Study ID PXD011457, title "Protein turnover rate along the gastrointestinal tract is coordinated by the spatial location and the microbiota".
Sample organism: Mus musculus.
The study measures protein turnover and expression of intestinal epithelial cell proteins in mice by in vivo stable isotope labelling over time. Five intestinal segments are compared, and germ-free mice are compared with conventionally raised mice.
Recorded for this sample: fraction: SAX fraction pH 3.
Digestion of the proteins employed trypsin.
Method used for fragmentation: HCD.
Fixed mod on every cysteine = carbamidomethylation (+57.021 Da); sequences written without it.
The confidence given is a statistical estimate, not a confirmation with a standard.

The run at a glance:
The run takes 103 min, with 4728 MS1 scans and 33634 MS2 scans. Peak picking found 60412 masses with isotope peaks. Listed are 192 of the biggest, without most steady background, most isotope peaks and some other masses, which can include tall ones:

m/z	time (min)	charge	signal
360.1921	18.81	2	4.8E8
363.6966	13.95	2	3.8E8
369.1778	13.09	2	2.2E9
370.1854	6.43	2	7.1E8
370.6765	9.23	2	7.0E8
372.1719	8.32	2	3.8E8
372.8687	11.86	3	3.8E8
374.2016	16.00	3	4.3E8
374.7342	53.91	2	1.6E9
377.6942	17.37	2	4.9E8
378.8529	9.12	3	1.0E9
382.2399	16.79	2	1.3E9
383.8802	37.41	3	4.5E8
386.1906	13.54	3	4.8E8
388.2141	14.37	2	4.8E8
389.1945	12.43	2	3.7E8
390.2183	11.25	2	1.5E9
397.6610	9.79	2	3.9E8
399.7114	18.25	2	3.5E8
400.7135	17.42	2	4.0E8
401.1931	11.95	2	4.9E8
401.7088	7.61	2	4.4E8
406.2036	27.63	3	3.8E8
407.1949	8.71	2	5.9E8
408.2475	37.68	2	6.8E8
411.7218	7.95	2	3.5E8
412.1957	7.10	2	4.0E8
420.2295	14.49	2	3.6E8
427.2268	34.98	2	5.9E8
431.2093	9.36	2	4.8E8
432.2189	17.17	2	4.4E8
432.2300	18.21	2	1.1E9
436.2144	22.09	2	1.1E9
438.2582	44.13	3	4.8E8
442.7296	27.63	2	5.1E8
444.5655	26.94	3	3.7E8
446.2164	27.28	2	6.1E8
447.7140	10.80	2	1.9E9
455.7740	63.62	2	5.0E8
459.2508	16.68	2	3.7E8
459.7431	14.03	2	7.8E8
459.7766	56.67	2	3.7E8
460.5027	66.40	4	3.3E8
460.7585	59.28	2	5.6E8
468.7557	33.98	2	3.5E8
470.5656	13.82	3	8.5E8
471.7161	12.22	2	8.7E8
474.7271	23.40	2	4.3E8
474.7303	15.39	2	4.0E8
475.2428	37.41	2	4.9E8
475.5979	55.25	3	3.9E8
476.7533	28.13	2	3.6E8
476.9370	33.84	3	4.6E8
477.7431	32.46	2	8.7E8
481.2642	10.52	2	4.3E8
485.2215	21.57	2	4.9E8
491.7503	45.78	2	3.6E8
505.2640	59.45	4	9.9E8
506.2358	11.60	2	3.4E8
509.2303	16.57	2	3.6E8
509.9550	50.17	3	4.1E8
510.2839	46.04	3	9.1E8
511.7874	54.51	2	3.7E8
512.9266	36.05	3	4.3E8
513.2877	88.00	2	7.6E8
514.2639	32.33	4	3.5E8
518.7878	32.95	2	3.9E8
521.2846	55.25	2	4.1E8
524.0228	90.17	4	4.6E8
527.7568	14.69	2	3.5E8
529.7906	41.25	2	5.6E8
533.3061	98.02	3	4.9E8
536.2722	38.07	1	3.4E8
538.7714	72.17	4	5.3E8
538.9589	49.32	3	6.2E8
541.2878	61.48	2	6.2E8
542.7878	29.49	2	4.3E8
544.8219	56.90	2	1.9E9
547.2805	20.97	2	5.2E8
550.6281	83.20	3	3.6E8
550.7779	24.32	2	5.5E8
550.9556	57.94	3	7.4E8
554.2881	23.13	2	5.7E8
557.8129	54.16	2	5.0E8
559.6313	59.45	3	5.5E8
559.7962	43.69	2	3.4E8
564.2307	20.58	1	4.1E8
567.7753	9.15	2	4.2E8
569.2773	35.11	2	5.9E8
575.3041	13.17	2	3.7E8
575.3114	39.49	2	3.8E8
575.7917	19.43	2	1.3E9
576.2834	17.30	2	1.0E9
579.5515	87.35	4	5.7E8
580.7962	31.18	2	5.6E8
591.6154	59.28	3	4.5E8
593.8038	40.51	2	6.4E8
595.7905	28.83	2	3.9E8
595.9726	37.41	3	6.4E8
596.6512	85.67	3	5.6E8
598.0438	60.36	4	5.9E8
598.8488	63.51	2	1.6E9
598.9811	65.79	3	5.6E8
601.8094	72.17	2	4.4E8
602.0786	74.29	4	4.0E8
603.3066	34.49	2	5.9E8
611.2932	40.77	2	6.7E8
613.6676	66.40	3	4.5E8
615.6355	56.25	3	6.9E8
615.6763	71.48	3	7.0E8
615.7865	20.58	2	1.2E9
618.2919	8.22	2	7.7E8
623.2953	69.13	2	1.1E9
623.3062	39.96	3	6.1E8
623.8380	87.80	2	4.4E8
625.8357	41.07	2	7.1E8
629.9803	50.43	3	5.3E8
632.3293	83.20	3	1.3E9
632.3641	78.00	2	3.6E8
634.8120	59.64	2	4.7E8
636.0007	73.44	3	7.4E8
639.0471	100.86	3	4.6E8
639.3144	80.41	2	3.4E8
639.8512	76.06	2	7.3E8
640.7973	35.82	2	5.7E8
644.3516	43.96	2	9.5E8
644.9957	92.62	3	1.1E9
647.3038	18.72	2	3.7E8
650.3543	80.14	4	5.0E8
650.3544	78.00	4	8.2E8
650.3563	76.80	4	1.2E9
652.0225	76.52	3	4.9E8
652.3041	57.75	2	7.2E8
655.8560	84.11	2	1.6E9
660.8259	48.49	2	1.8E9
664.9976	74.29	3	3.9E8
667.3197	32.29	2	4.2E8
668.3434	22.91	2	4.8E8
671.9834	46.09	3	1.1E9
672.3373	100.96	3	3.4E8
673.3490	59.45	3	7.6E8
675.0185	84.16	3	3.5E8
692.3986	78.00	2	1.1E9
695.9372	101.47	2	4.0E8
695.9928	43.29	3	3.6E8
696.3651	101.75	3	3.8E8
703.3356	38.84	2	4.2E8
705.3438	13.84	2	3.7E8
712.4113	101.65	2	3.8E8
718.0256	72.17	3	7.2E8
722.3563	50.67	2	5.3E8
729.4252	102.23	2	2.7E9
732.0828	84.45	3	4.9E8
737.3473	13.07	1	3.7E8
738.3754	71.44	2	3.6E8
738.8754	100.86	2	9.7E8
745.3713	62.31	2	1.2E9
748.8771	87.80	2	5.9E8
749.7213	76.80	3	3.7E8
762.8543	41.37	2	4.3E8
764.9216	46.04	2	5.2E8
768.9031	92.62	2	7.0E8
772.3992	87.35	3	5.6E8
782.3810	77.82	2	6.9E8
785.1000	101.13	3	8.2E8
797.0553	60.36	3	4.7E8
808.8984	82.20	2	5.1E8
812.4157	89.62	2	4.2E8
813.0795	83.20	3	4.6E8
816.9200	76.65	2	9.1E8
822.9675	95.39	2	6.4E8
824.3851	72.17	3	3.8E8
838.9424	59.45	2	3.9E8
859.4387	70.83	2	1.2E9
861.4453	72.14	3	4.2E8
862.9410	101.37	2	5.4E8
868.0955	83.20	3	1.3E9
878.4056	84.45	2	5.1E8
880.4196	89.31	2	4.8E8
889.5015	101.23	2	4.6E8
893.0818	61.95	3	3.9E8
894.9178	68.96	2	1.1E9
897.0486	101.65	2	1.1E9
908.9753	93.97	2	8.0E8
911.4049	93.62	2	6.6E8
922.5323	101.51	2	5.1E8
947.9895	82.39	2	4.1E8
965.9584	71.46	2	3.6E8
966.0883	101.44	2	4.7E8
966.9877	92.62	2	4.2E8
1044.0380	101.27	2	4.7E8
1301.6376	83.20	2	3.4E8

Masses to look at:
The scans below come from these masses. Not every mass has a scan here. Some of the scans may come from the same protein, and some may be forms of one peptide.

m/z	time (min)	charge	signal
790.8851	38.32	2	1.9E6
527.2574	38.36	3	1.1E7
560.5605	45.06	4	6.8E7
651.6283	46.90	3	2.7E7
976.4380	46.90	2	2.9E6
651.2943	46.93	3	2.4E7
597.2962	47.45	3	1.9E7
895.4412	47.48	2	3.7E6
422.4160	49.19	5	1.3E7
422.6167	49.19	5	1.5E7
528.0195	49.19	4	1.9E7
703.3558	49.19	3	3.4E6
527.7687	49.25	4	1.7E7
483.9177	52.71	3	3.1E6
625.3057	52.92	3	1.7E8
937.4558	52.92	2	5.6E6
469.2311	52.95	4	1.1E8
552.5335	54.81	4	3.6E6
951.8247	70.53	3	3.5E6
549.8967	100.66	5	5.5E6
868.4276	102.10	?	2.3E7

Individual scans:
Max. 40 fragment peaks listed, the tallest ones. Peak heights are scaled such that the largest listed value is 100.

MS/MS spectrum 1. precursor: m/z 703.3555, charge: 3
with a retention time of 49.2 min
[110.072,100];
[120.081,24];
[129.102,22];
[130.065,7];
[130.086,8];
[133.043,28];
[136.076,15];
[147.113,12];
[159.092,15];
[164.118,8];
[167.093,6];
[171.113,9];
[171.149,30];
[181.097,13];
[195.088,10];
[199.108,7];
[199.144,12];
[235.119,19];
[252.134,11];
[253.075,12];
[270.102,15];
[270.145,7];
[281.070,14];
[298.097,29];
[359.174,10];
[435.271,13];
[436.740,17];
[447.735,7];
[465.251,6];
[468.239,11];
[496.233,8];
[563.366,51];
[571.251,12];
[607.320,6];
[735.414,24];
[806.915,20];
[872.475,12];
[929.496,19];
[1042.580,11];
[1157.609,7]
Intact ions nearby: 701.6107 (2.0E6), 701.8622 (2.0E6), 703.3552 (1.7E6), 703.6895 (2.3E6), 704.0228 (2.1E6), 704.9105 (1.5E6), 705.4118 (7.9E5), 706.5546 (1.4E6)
Identified fragments: 110.072 (immonium H); 120.081 (immonium F); 129.102 (y1-H2O); 130.086 (y1-NH3); 133.043 (immonium C(cam)); 147.113 (y1); 159.092 (immonium W); 167.093 (int. GH-CO); 171.113 (int. LG); 171.149 (a2); 181.097 (int. PT-H2O); 195.088 (int. GH); 199.108 (int. PT); 199.144 (b2); 235.119 (int. HP); 252.134 (int. PTA-H2O); 270.102 (int. CH-CO); 270.145 (int. PTA); 298.097 (int. CH); 359.174 (b3); 436.740 (y7²⁺); 465.251 (y8²⁺); 468.239 (a4); 496.233 (b4); 563.366 (y4); 571.251 (int. PTAWD); 735.414 (y6); 806.915 (y14²⁺); 872.475 (y7); 929.496 (y8); 1042.580 (y9); 1157.609 (y10)
Rank 1: VVCHPTAWDLGHGDFRIK
ID confidence: 99%

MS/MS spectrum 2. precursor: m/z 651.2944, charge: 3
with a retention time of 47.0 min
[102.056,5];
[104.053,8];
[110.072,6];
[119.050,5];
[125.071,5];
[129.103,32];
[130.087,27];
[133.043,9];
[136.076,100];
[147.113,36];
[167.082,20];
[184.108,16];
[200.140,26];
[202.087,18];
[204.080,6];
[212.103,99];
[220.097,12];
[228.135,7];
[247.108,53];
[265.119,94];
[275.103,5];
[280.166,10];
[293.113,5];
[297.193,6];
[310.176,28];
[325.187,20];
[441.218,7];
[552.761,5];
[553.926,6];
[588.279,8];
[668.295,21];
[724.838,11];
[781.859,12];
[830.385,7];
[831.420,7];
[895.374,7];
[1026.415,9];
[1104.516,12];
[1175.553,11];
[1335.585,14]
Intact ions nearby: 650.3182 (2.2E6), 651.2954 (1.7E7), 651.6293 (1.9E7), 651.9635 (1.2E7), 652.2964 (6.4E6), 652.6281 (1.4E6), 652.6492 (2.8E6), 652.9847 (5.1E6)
Identified fragments: 102.056 (a1); 104.053 (immonium M); 129.103 (y1-H2O); 130.087 (y1-NH3); 133.043 (immonium C(cam)); 136.076 (immonium Y); 147.113 (y1); 184.108 (int. PN-CO); 200.140 (int. NI-CO); 212.103 (int. PN); 228.135 (int. NI); 265.119 (a2); 275.103 (b2-H2O); 293.113 (b2); 310.176 (y2); 325.187 (int. PNI); 441.218 (y3); 552.761 (y9²⁺); 553.926 (y14³⁺); 588.279 (y10²⁺); 668.295 (y11²⁺); 724.838 (y12²⁺); 781.859 (y13²⁺); 830.385 (y14²⁺); 831.420 (y6); 1104.516 (y9); 1175.553 (y10); 1335.585 (y11)
Rank 1: EYPNICAGTDRYAMYK
ID confidence: 99%

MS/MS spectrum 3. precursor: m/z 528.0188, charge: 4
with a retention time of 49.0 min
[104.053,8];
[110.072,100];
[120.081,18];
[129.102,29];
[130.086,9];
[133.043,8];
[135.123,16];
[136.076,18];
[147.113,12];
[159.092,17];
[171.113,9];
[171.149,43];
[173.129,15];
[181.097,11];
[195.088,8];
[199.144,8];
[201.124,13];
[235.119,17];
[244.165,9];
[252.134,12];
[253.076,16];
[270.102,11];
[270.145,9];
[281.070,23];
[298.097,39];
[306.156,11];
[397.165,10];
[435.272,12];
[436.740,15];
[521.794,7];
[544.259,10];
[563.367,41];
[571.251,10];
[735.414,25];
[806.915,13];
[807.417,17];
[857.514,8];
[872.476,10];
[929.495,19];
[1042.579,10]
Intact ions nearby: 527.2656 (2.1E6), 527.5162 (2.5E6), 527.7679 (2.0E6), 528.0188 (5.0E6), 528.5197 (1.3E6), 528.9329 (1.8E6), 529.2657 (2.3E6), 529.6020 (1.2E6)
Identified fragments: 110.072 (immonium H); 120.081 (immonium F); 129.102 (y1-H2O); 130.086 (y1-NH3); 133.043 (immonium C(cam)); 147.113 (y1); 159.092 (immonium W); 171.113 (int. LG); 171.149 (a2); 195.088 (int. GH); 199.144 (b2); 235.119 (int. HP); 252.134 (int. PTA-H2O); 270.102 (int. CH-CO); 270.145 (int. PTA); 298.097 (int. CH); 397.165 (int. VCH); 436.740 (y7²⁺); 521.794 (y9²⁺); 563.367 (y4); 571.251 (int. PTAWD); 735.414 (y6); 806.915 (y14²⁺); 807.417 (y14²⁺ isotope); 872.476 (y7); 929.495 (y8); 1042.579 (y9)
Rank 1: VVCHPTAWDLGHGDFRIK isolated at M+1
ID confidence: 90%

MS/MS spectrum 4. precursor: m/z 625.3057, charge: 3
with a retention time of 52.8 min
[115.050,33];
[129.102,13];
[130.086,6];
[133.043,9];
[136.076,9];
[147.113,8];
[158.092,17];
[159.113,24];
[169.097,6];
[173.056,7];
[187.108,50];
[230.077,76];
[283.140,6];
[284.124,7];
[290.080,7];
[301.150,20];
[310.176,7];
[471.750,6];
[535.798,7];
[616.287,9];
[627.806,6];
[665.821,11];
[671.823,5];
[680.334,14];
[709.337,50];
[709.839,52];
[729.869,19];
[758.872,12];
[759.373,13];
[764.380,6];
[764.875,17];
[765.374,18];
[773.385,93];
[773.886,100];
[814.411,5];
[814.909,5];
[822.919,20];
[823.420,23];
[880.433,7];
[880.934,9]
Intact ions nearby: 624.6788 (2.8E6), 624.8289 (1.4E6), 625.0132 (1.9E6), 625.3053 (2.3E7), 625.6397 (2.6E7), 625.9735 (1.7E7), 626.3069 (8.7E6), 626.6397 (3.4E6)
Identified fragments: 115.050 (b2); 129.102 (y1-H2O); 130.086 (y1-NH3); 133.043 (immonium C(cam)); 136.076 (immonium Y); 147.113 (y1); 159.113 (int. VS-CO); 169.097 (int. VS-H2O); 173.056 (int. GD); 187.108 (int. VS); 230.077 (b3); 290.080 (int. CE); 310.176 (y2); 535.798 (y7²⁺); 671.823 (y9-NH3²⁺); 680.334 (y9²⁺); 729.869 (y10²⁺); 764.380 (y11-H2O²⁺); 764.875 (y11-NH3²⁺); 765.374 (y11-NH3²⁺ isotope); 773.385 (y11²⁺); 773.886 (y11²⁺ isotope); 814.411 (y12-NH3²⁺); 814.909 (y12-NH3²⁺ isotope); 822.919 (y12²⁺); 823.420 (y12²⁺ isotope); 880.433 (y13²⁺); 880.934 (y13²⁺ isotope)
Rank 1: GGDVSVCEWYRRVYK
ID confidence: 99%

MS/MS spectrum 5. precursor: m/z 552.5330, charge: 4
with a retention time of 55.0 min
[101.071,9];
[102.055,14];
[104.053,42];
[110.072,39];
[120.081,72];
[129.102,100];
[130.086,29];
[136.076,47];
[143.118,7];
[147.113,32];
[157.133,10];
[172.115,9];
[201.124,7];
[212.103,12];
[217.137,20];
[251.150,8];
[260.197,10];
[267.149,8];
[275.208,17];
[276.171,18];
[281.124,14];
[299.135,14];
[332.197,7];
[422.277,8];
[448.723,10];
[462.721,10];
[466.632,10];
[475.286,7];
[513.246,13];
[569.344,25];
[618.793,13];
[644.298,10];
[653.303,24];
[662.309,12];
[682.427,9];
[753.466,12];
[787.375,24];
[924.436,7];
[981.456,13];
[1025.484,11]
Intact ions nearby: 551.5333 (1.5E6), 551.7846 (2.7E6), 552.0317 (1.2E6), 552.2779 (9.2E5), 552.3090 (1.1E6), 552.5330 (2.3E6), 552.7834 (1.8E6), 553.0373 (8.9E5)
Identified fragments: 104.053 (immonium M); 110.072 (immonium H); 120.081 (immonium F); 129.102 (y1-H2O); 130.086 (y1-NH3); 147.113 (y1); 212.103 (int. PN); 275.208 (y2); 276.171 (int. FK); 281.124 (int. PNS-H2O); 299.135 (int. PNS); 332.197 (int. AIF); 422.277 (y3); 462.721 (b8²⁺); 513.246 (b9²⁺); 569.344 (y4); 618.793 (b11²⁺); 653.303 (b12-H2O²⁺); 662.309 (b12²⁺); 682.427 (y5); 753.466 (y6); 787.375 (b7); 924.436 (b8); 1025.484 (b9)
Rank 1: VLRDMGDHTPNSMAIFFKK
ID confidence: 99%

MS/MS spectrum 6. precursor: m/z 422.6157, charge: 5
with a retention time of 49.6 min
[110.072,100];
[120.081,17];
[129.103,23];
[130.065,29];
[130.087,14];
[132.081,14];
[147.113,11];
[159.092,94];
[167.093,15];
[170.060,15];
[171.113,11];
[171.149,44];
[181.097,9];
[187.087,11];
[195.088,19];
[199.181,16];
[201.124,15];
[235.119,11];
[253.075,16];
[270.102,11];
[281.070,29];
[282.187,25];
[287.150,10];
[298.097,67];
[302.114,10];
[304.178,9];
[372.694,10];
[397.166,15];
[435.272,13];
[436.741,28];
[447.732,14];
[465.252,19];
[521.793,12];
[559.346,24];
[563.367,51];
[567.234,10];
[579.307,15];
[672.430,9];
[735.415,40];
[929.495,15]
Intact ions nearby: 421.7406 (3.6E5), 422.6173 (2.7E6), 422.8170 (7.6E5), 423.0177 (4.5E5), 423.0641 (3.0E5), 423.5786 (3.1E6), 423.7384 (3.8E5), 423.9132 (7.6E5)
Identified fragments: 110.072 (immonium H); 120.081 (immonium F); 129.103 (y1-H2O); 130.087 (y1-NH3); 147.113 (y1); 159.092 (immonium W); 167.093 (int. GH-CO); 171.113 (int. LG); 171.149 (a2); 195.088 (int. GH); 235.119 (int. HP); 270.102 (int. CH-CO); 282.187 (y4²⁺); 298.097 (int. CH); 302.114 (int. WD); 304.178 (int. FR); 397.166 (int. VCH); 436.741 (y7²⁺); 465.252 (y8²⁺); 521.793 (y9²⁺); 563.367 (y4); 579.307 (y10²⁺); 735.415 (y6); 929.495 (y8)
Rank 1: VVCHPTAWDLGHGDFRIK isolated at M+1
ID confidence: 90%

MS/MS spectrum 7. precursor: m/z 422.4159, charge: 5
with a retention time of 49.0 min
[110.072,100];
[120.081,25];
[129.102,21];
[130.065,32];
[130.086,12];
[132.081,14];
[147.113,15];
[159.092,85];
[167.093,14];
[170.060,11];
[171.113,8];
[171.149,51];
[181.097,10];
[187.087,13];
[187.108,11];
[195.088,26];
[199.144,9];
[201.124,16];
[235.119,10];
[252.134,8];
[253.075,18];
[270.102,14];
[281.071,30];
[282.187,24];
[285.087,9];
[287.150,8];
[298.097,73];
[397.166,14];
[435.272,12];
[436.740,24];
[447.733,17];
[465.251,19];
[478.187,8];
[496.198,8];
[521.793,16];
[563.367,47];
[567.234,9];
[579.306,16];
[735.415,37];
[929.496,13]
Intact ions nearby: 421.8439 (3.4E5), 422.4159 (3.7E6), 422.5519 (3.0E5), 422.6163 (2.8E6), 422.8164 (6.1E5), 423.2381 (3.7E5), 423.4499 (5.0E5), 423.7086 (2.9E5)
The same neutral mass as scan 1, in a different charge state and at about the same time. Recurring here: that scan's b2, y1, y4, y6, y7²⁺, y8 and y8²⁺.
Identified fragments: 110.072 (immonium H); 120.081 (immonium F); 129.102 (y1-H2O); 130.086 (y1-NH3); 147.113 (y1); 159.092 (immonium W); 167.093 (int. GH-CO); 171.113 (int. LG); 171.149 (a2); 195.088 (int. GH); 199.144 (b2); 235.119 (int. HP); 270.102 (int. CH-CO); 282.187 (y4²⁺); 298.097 (int. CH); 397.166 (int. VCH); 436.740 (y7²⁺); 465.251 (y8²⁺); 496.198 (int. CHPT); 521.793 (y9²⁺); 563.367 (y4); 579.306 (y10²⁺); 735.415 (y6); 929.496 (y8)
Rank 1: VVCHPTAWDLGHGDFRIK
ID confidence: 90%

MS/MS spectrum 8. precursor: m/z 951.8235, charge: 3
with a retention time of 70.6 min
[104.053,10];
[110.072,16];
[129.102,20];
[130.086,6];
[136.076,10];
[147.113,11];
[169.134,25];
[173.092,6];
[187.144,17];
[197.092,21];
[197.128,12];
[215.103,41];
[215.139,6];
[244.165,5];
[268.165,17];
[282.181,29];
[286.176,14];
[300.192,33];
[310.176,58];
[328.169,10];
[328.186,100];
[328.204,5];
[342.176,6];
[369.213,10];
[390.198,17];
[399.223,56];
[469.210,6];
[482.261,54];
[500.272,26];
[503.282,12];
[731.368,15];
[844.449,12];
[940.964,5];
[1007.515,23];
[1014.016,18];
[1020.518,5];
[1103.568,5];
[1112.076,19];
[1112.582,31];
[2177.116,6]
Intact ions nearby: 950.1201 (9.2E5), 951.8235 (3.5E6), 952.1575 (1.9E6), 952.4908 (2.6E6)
Identified fragments: 104.053 (immonium M); 110.072 (immonium H); 129.102 (y1-H2O); 130.086 (y1-NH3); 136.076 (immonium Y); 147.113 (y1); 169.134 (int. PV-CO); 173.092 (int. AT); 187.144 (int. TI-CO); 197.092 (b2-H2O); 197.128 (int. PV); 215.103 (b2); 215.139 (int. TI); 268.165 (int. TIA-H2O); 286.176 (int. TIA); 300.192 (a3); 310.176 (b3-H2O); 328.169 (int. MPV); 328.186 (b3); 342.176 (int. INN); 390.198 (y3); 399.223 (b4); 482.261 (b5-H2O); 500.272 (b5); 503.282 (y4); 731.368 (y6); 844.449 (y7); 1007.515 (y8); 1014.016 (y17²⁺); 1103.568 (y9-NH3); 1112.076 (y19²⁺); 1112.582 (y19²⁺ isotope)
Rank 1: (ac)-ATIATMPVPETRANHTIYINNLNEK
ID confidence: 99%

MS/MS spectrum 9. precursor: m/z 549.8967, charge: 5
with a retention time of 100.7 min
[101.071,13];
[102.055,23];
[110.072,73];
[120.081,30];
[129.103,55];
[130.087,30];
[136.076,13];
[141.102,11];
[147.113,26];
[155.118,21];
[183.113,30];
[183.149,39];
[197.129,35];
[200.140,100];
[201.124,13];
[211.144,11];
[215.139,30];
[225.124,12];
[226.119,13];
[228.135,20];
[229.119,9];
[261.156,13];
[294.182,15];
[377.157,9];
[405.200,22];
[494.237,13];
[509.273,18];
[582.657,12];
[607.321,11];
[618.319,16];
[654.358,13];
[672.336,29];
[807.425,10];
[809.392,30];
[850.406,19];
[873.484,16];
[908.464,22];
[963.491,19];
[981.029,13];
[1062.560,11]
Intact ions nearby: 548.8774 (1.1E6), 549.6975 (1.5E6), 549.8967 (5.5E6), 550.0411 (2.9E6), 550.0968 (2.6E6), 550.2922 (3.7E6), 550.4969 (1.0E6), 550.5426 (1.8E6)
Identified fragments: 101.071 (immonium Q); 102.055 (a1); 110.072 (immonium H); 120.081 (immonium F); 129.103 (y1-H2O); 130.087 (y1-NH3); 147.113 (y1); 215.139 (a2); 225.124 (b2-H2O); 294.182 (y2); 582.657 (y16³⁺); 654.358 (y18³⁺); 873.484 (y16²⁺); 981.029 (y18²⁺)
Rank 1: ELEPITTSQALQIAGRAGRFSSHFK isolated at M+1
ID confidence: 60%
Alternative assignments: something else (40%)

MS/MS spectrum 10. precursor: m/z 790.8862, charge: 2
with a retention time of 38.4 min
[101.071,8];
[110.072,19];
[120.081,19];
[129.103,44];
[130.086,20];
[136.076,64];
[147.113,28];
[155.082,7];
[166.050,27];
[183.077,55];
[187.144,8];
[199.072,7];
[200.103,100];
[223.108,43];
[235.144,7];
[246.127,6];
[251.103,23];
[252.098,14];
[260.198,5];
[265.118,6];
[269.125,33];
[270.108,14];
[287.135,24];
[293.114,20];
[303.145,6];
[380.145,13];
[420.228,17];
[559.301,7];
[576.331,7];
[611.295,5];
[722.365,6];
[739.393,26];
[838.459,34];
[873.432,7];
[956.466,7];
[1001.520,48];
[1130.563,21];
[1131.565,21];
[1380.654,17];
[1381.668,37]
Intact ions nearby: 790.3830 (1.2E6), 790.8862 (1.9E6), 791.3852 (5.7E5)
Identified fragments: 101.071 (immonium Q); 129.103 (y1-H2O); 130.086 (y1-NH3); 136.076 (immonium Y); 147.113 (y1); 183.077 (b2-NH3); 200.103 (b2); 223.108 (int. SY-CO); 251.103 (int. SY); 260.198 (y2); 265.118 (int. YE-CO); 269.125 (b3-H2O); 270.108 (b3-NH3); 287.135 (b3); 293.114 (int. YE); 380.145 (int. SYE); 420.228 (y3); 559.301 (y4-NH3); 576.331 (y4); 722.365 (y5-NH3); 739.393 (y5); 838.459 (y6); 1001.520 (y7); 1130.563 (y8); 1131.565 (y8 isotope); 1380.654 (y10); 1381.668 (y10 isotope)
Rank 1: AQSYEYVYRCIK isolated at M+1
ID confidence: 99%

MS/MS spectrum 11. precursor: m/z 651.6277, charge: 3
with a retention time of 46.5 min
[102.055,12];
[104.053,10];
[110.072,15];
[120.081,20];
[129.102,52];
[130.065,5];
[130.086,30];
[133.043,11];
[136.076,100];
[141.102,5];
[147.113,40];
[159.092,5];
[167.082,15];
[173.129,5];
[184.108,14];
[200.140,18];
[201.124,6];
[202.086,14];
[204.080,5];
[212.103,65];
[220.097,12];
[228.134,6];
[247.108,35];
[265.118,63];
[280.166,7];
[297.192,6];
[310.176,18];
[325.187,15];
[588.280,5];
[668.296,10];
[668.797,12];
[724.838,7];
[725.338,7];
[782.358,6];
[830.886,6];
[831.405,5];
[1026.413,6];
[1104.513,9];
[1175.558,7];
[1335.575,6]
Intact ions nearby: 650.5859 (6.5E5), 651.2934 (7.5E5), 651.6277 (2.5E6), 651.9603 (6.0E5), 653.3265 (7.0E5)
Identified fragments: 102.055 (a1); 104.053 (immonium M); 129.102 (y1-H2O); 130.086 (y1-NH3); 133.043 (immonium C(cam)); 136.076 (immonium Y); 147.113 (y1); 184.108 (int. PN-CO); 200.140 (int. NI-CO); 212.103 (int. PN); 228.134 (int. NI); 265.118 (a2); 310.176 (y2); 325.187 (int. PNI); 588.280 (y10²⁺); 668.296 (y11²⁺); 668.797 (y11²⁺ isotope); 724.838 (y12²⁺); 725.338 (y12²⁺ isotope); 1104.513 (y9); 1175.558 (y10); 1335.575 (y11)
Rank 1: EYPNICAGTDRYAMYK isolated at M+1
ID confidence: 70%
Alternative assignments: EYPN(deam)ICAGTDRYAMYK (15%)
Deamidation and a 13C precursor both add about 1 Da.

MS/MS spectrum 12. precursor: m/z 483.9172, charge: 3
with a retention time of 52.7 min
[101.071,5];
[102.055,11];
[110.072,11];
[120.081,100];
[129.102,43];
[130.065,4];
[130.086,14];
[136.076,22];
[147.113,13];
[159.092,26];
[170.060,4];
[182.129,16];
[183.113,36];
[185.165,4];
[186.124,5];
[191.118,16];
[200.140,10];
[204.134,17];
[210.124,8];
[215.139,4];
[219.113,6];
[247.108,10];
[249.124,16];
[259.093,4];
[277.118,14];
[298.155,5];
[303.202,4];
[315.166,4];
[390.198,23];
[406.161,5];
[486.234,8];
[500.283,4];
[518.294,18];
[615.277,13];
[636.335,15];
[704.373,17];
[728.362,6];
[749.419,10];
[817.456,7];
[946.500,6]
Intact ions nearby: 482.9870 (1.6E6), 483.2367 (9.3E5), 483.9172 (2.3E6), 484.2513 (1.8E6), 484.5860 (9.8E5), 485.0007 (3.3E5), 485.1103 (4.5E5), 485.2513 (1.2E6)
Identified fragments: 101.071 (a1); 102.055 (immonium E); 120.081 (immonium F); 129.102 (y1-H2O); 130.086 (y1-NH3); 147.113 (y1); 159.092 (immonium W); 186.124 (y2-H2O); 200.140 (a2); 204.134 (y2); 210.124 (b2-H2O); 249.124 (int. FE-CO); 259.093 (int. EE); 277.118 (int. FE); 315.166 (y3-H2O); 390.198 (y4); 406.161 (int. FEE); 486.234 (b4-H2O); 500.283 (y5-H2O); 518.294 (y5); 615.277 (b5-H2O); 704.373 (y6); 728.362 (b6-H2O); 817.456 (y7); 946.500 (y8)
Rank 1: QVFEELWKGEGK
ID confidence: 99%

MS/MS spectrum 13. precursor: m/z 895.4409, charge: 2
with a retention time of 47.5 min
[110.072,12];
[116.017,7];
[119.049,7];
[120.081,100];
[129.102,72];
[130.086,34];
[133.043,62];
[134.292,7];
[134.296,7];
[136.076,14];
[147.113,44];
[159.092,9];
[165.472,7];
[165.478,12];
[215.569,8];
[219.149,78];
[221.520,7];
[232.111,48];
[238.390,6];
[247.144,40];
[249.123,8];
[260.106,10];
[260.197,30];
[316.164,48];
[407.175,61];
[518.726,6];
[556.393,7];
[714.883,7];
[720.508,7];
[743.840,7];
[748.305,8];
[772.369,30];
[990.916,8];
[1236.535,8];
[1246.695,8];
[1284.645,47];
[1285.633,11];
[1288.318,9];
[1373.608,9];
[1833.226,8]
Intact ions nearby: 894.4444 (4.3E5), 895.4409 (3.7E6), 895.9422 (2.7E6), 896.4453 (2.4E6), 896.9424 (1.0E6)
Identified fragments: 120.081 (immonium F); 129.102 (y1-H2O); 130.086 (y1-NH3); 133.043 (immonium C(cam)); 147.113 (y1); 219.149 (a2); 232.111 (int. VC-CO); 247.144 (b2); 249.123 (int. TF); 260.106 (int. VC); 260.197 (y2); 407.175 (b3); 772.369 (y14²⁺); 1284.645 (y12)
Rank 1: FVCVGGSSSRMNTFIK
ID confidence: 90%

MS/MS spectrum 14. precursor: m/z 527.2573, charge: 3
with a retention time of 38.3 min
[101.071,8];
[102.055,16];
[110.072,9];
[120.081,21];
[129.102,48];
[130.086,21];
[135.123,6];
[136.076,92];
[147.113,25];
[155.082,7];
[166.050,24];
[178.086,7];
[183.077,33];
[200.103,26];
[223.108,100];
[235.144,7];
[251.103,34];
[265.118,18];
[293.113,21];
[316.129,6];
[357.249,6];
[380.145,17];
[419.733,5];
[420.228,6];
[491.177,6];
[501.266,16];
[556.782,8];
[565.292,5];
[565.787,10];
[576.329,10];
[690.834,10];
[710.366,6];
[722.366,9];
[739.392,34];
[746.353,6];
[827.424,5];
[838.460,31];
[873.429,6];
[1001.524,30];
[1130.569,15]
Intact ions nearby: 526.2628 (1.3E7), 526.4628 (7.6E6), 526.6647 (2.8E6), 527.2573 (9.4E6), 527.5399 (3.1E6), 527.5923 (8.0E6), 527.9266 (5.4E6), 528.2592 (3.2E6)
Identified fragments: 101.071 (immonium Q); 102.055 (immonium E); 129.102 (y1-H2O); 130.086 (y1-NH3); 136.076 (immonium Y); 147.113 (y1); 183.077 (b2-NH3); 200.103 (b2); 223.108 (int. SY-CO); 251.103 (int. SY); 265.118 (int. YE-CO); 293.113 (int. YE); 380.145 (int. SYE); 419.733 (y6²⁺); 420.228 (y3); 501.266 (y7²⁺); 556.782 (y8-H2O²⁺); 565.787 (y8²⁺); 576.329 (y4); 690.834 (y10²⁺); 722.366 (y5-NH3); 739.392 (y5); 746.353 (y11-NH3²⁺); 838.460 (y6); 1001.524 (y7); 1130.569 (y8)
Rank 1: AQSYEYVYRCIK
ID confidence: 99%

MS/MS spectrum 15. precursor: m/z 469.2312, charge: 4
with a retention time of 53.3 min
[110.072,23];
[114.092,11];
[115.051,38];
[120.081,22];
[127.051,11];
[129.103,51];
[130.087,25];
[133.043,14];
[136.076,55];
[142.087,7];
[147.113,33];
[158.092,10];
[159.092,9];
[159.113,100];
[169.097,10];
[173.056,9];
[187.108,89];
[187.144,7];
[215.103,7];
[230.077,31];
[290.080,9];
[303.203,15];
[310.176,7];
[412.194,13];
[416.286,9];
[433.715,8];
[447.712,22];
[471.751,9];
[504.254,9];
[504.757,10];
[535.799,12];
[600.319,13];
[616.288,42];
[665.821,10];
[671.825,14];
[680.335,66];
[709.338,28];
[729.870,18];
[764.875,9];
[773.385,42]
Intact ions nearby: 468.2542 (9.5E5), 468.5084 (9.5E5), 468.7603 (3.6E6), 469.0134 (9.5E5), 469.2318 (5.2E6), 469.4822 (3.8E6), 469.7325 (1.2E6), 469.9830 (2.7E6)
The same neutral mass as scan 4, at another charge. Recurring here: that scan's b2, b3, y1, y2, y7²⁺, y9²⁺, y10²⁺ and y11²⁺.
Identified fragments: 115.051 (b2); 129.103 (y1-H2O); 130.087 (y1-NH3); 133.043 (immonium C(cam)); 136.076 (immonium Y); 147.113 (y1); 159.092 (immonium W); 159.113 (int. VS-CO); 169.097 (int. VS-H2O); 173.056 (int. GD); 187.108 (int. VS); 215.103 (int. DV); 230.077 (b3); 290.080 (int. CE); 310.176 (y2); 535.799 (y7²⁺); 600.319 (y8²⁺); 671.825 (y9-NH3²⁺); 680.335 (y9²⁺); 729.870 (y10²⁺); 764.875 (y11-NH3²⁺); 773.385 (y11²⁺)
Rank 1: GGDVSVCEWYRRVYK
ID confidence: 99%

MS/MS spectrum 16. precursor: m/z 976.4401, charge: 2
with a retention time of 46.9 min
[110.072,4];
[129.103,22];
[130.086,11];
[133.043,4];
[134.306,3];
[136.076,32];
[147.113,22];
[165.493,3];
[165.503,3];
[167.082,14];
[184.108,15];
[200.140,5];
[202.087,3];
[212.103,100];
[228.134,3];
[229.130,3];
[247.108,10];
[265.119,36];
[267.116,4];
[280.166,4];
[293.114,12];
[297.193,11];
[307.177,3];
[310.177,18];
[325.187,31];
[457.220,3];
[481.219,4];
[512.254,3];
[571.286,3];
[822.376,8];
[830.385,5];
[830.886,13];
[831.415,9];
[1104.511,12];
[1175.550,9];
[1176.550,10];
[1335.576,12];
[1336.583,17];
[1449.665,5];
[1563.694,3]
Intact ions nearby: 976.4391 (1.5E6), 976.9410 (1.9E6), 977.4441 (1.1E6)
The same neutral mass as scan 2, in a different charge state and at about the same time. The peaks in common include scan 2's b2, y1, y2, y6, y9, y10, y11 and y14²⁺.
Identified fragments: 129.103 (y1-H2O); 130.086 (y1-NH3); 133.043 (immonium C(cam)); 136.076 (immonium Y); 147.113 (y1); 265.119 (a2); 293.114 (b2); 310.177 (y2); 325.187 (int. PNI); 512.254 (y4); 830.385 (y14²⁺); 831.415 (y6); 1104.511 (y9); 1175.550 (y10); 1176.550 (y10 isotope); 1335.576 (y11); 1336.583 (y11 isotope)
Rank 1: EYPNICAGTDRYAMYK
ID confidence: 99%

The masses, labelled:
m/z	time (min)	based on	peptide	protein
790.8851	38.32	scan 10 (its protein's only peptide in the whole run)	AQSYEYVYRCIK isolated at M+1	Aacs (rests on one peptide)
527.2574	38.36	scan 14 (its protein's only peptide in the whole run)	AQSYEYVYRCIK	Aacs (rests on one peptide)
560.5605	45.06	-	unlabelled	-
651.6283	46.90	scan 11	EYPNICAGTDRYAMYK isolated at M+1 (uncertain)	Upp1
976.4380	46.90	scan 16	EYPNICAGTDRYAMYK	Upp1
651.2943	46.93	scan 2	EYPNICAGTDRYAMYK	Upp1
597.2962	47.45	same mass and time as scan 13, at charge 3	FVCVGGSSSRMNTFIK	Upp1
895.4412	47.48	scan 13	FVCVGGSSSRMNTFIK	Upp1
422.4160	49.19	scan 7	VVCHPTAWDLGHGDFRIK	Ace2
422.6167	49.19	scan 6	VVCHPTAWDLGHGDFRIK isolated at M+1	Ace2
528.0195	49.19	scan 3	VVCHPTAWDLGHGDFRIK isolated at M+1	Ace2
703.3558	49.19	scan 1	VVCHPTAWDLGHGDFRIK	Ace2
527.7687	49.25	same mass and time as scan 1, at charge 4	VVCHPTAWDLGHGDFRIK	Ace2
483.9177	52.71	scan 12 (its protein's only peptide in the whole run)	QVFEELWKGEGK	Gatb (rests on one peptide)
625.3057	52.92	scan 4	GGDVSVCEWYRRVYK	Cox6b1
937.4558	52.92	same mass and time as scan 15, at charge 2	GGDVSVCEWYRRVYK	Cox6b1
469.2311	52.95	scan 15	GGDVSVCEWYRRVYK	Cox6b1
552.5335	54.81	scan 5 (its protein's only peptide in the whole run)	VLRDMGDHTPNSMAIFFKK	Arhgef5 (rests on one peptide)
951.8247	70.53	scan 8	(ac)-ATIATMPVPETRANHTIYINNLNEK	Snrpa
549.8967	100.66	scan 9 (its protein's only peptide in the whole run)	ELEPITTSQALQIAGRAGRFSSHFK isolated at M+1 (uncertain)	Supv3l1, if the peptide is right (rests on one peptide)
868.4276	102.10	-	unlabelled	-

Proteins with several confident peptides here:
- Scans 2, 11, 13 and 16: 2 peptides of Uridine phosphorylase 1 (Upp1, P52624). These scans cover residues 56-71 and 85-100 of its 311 residues.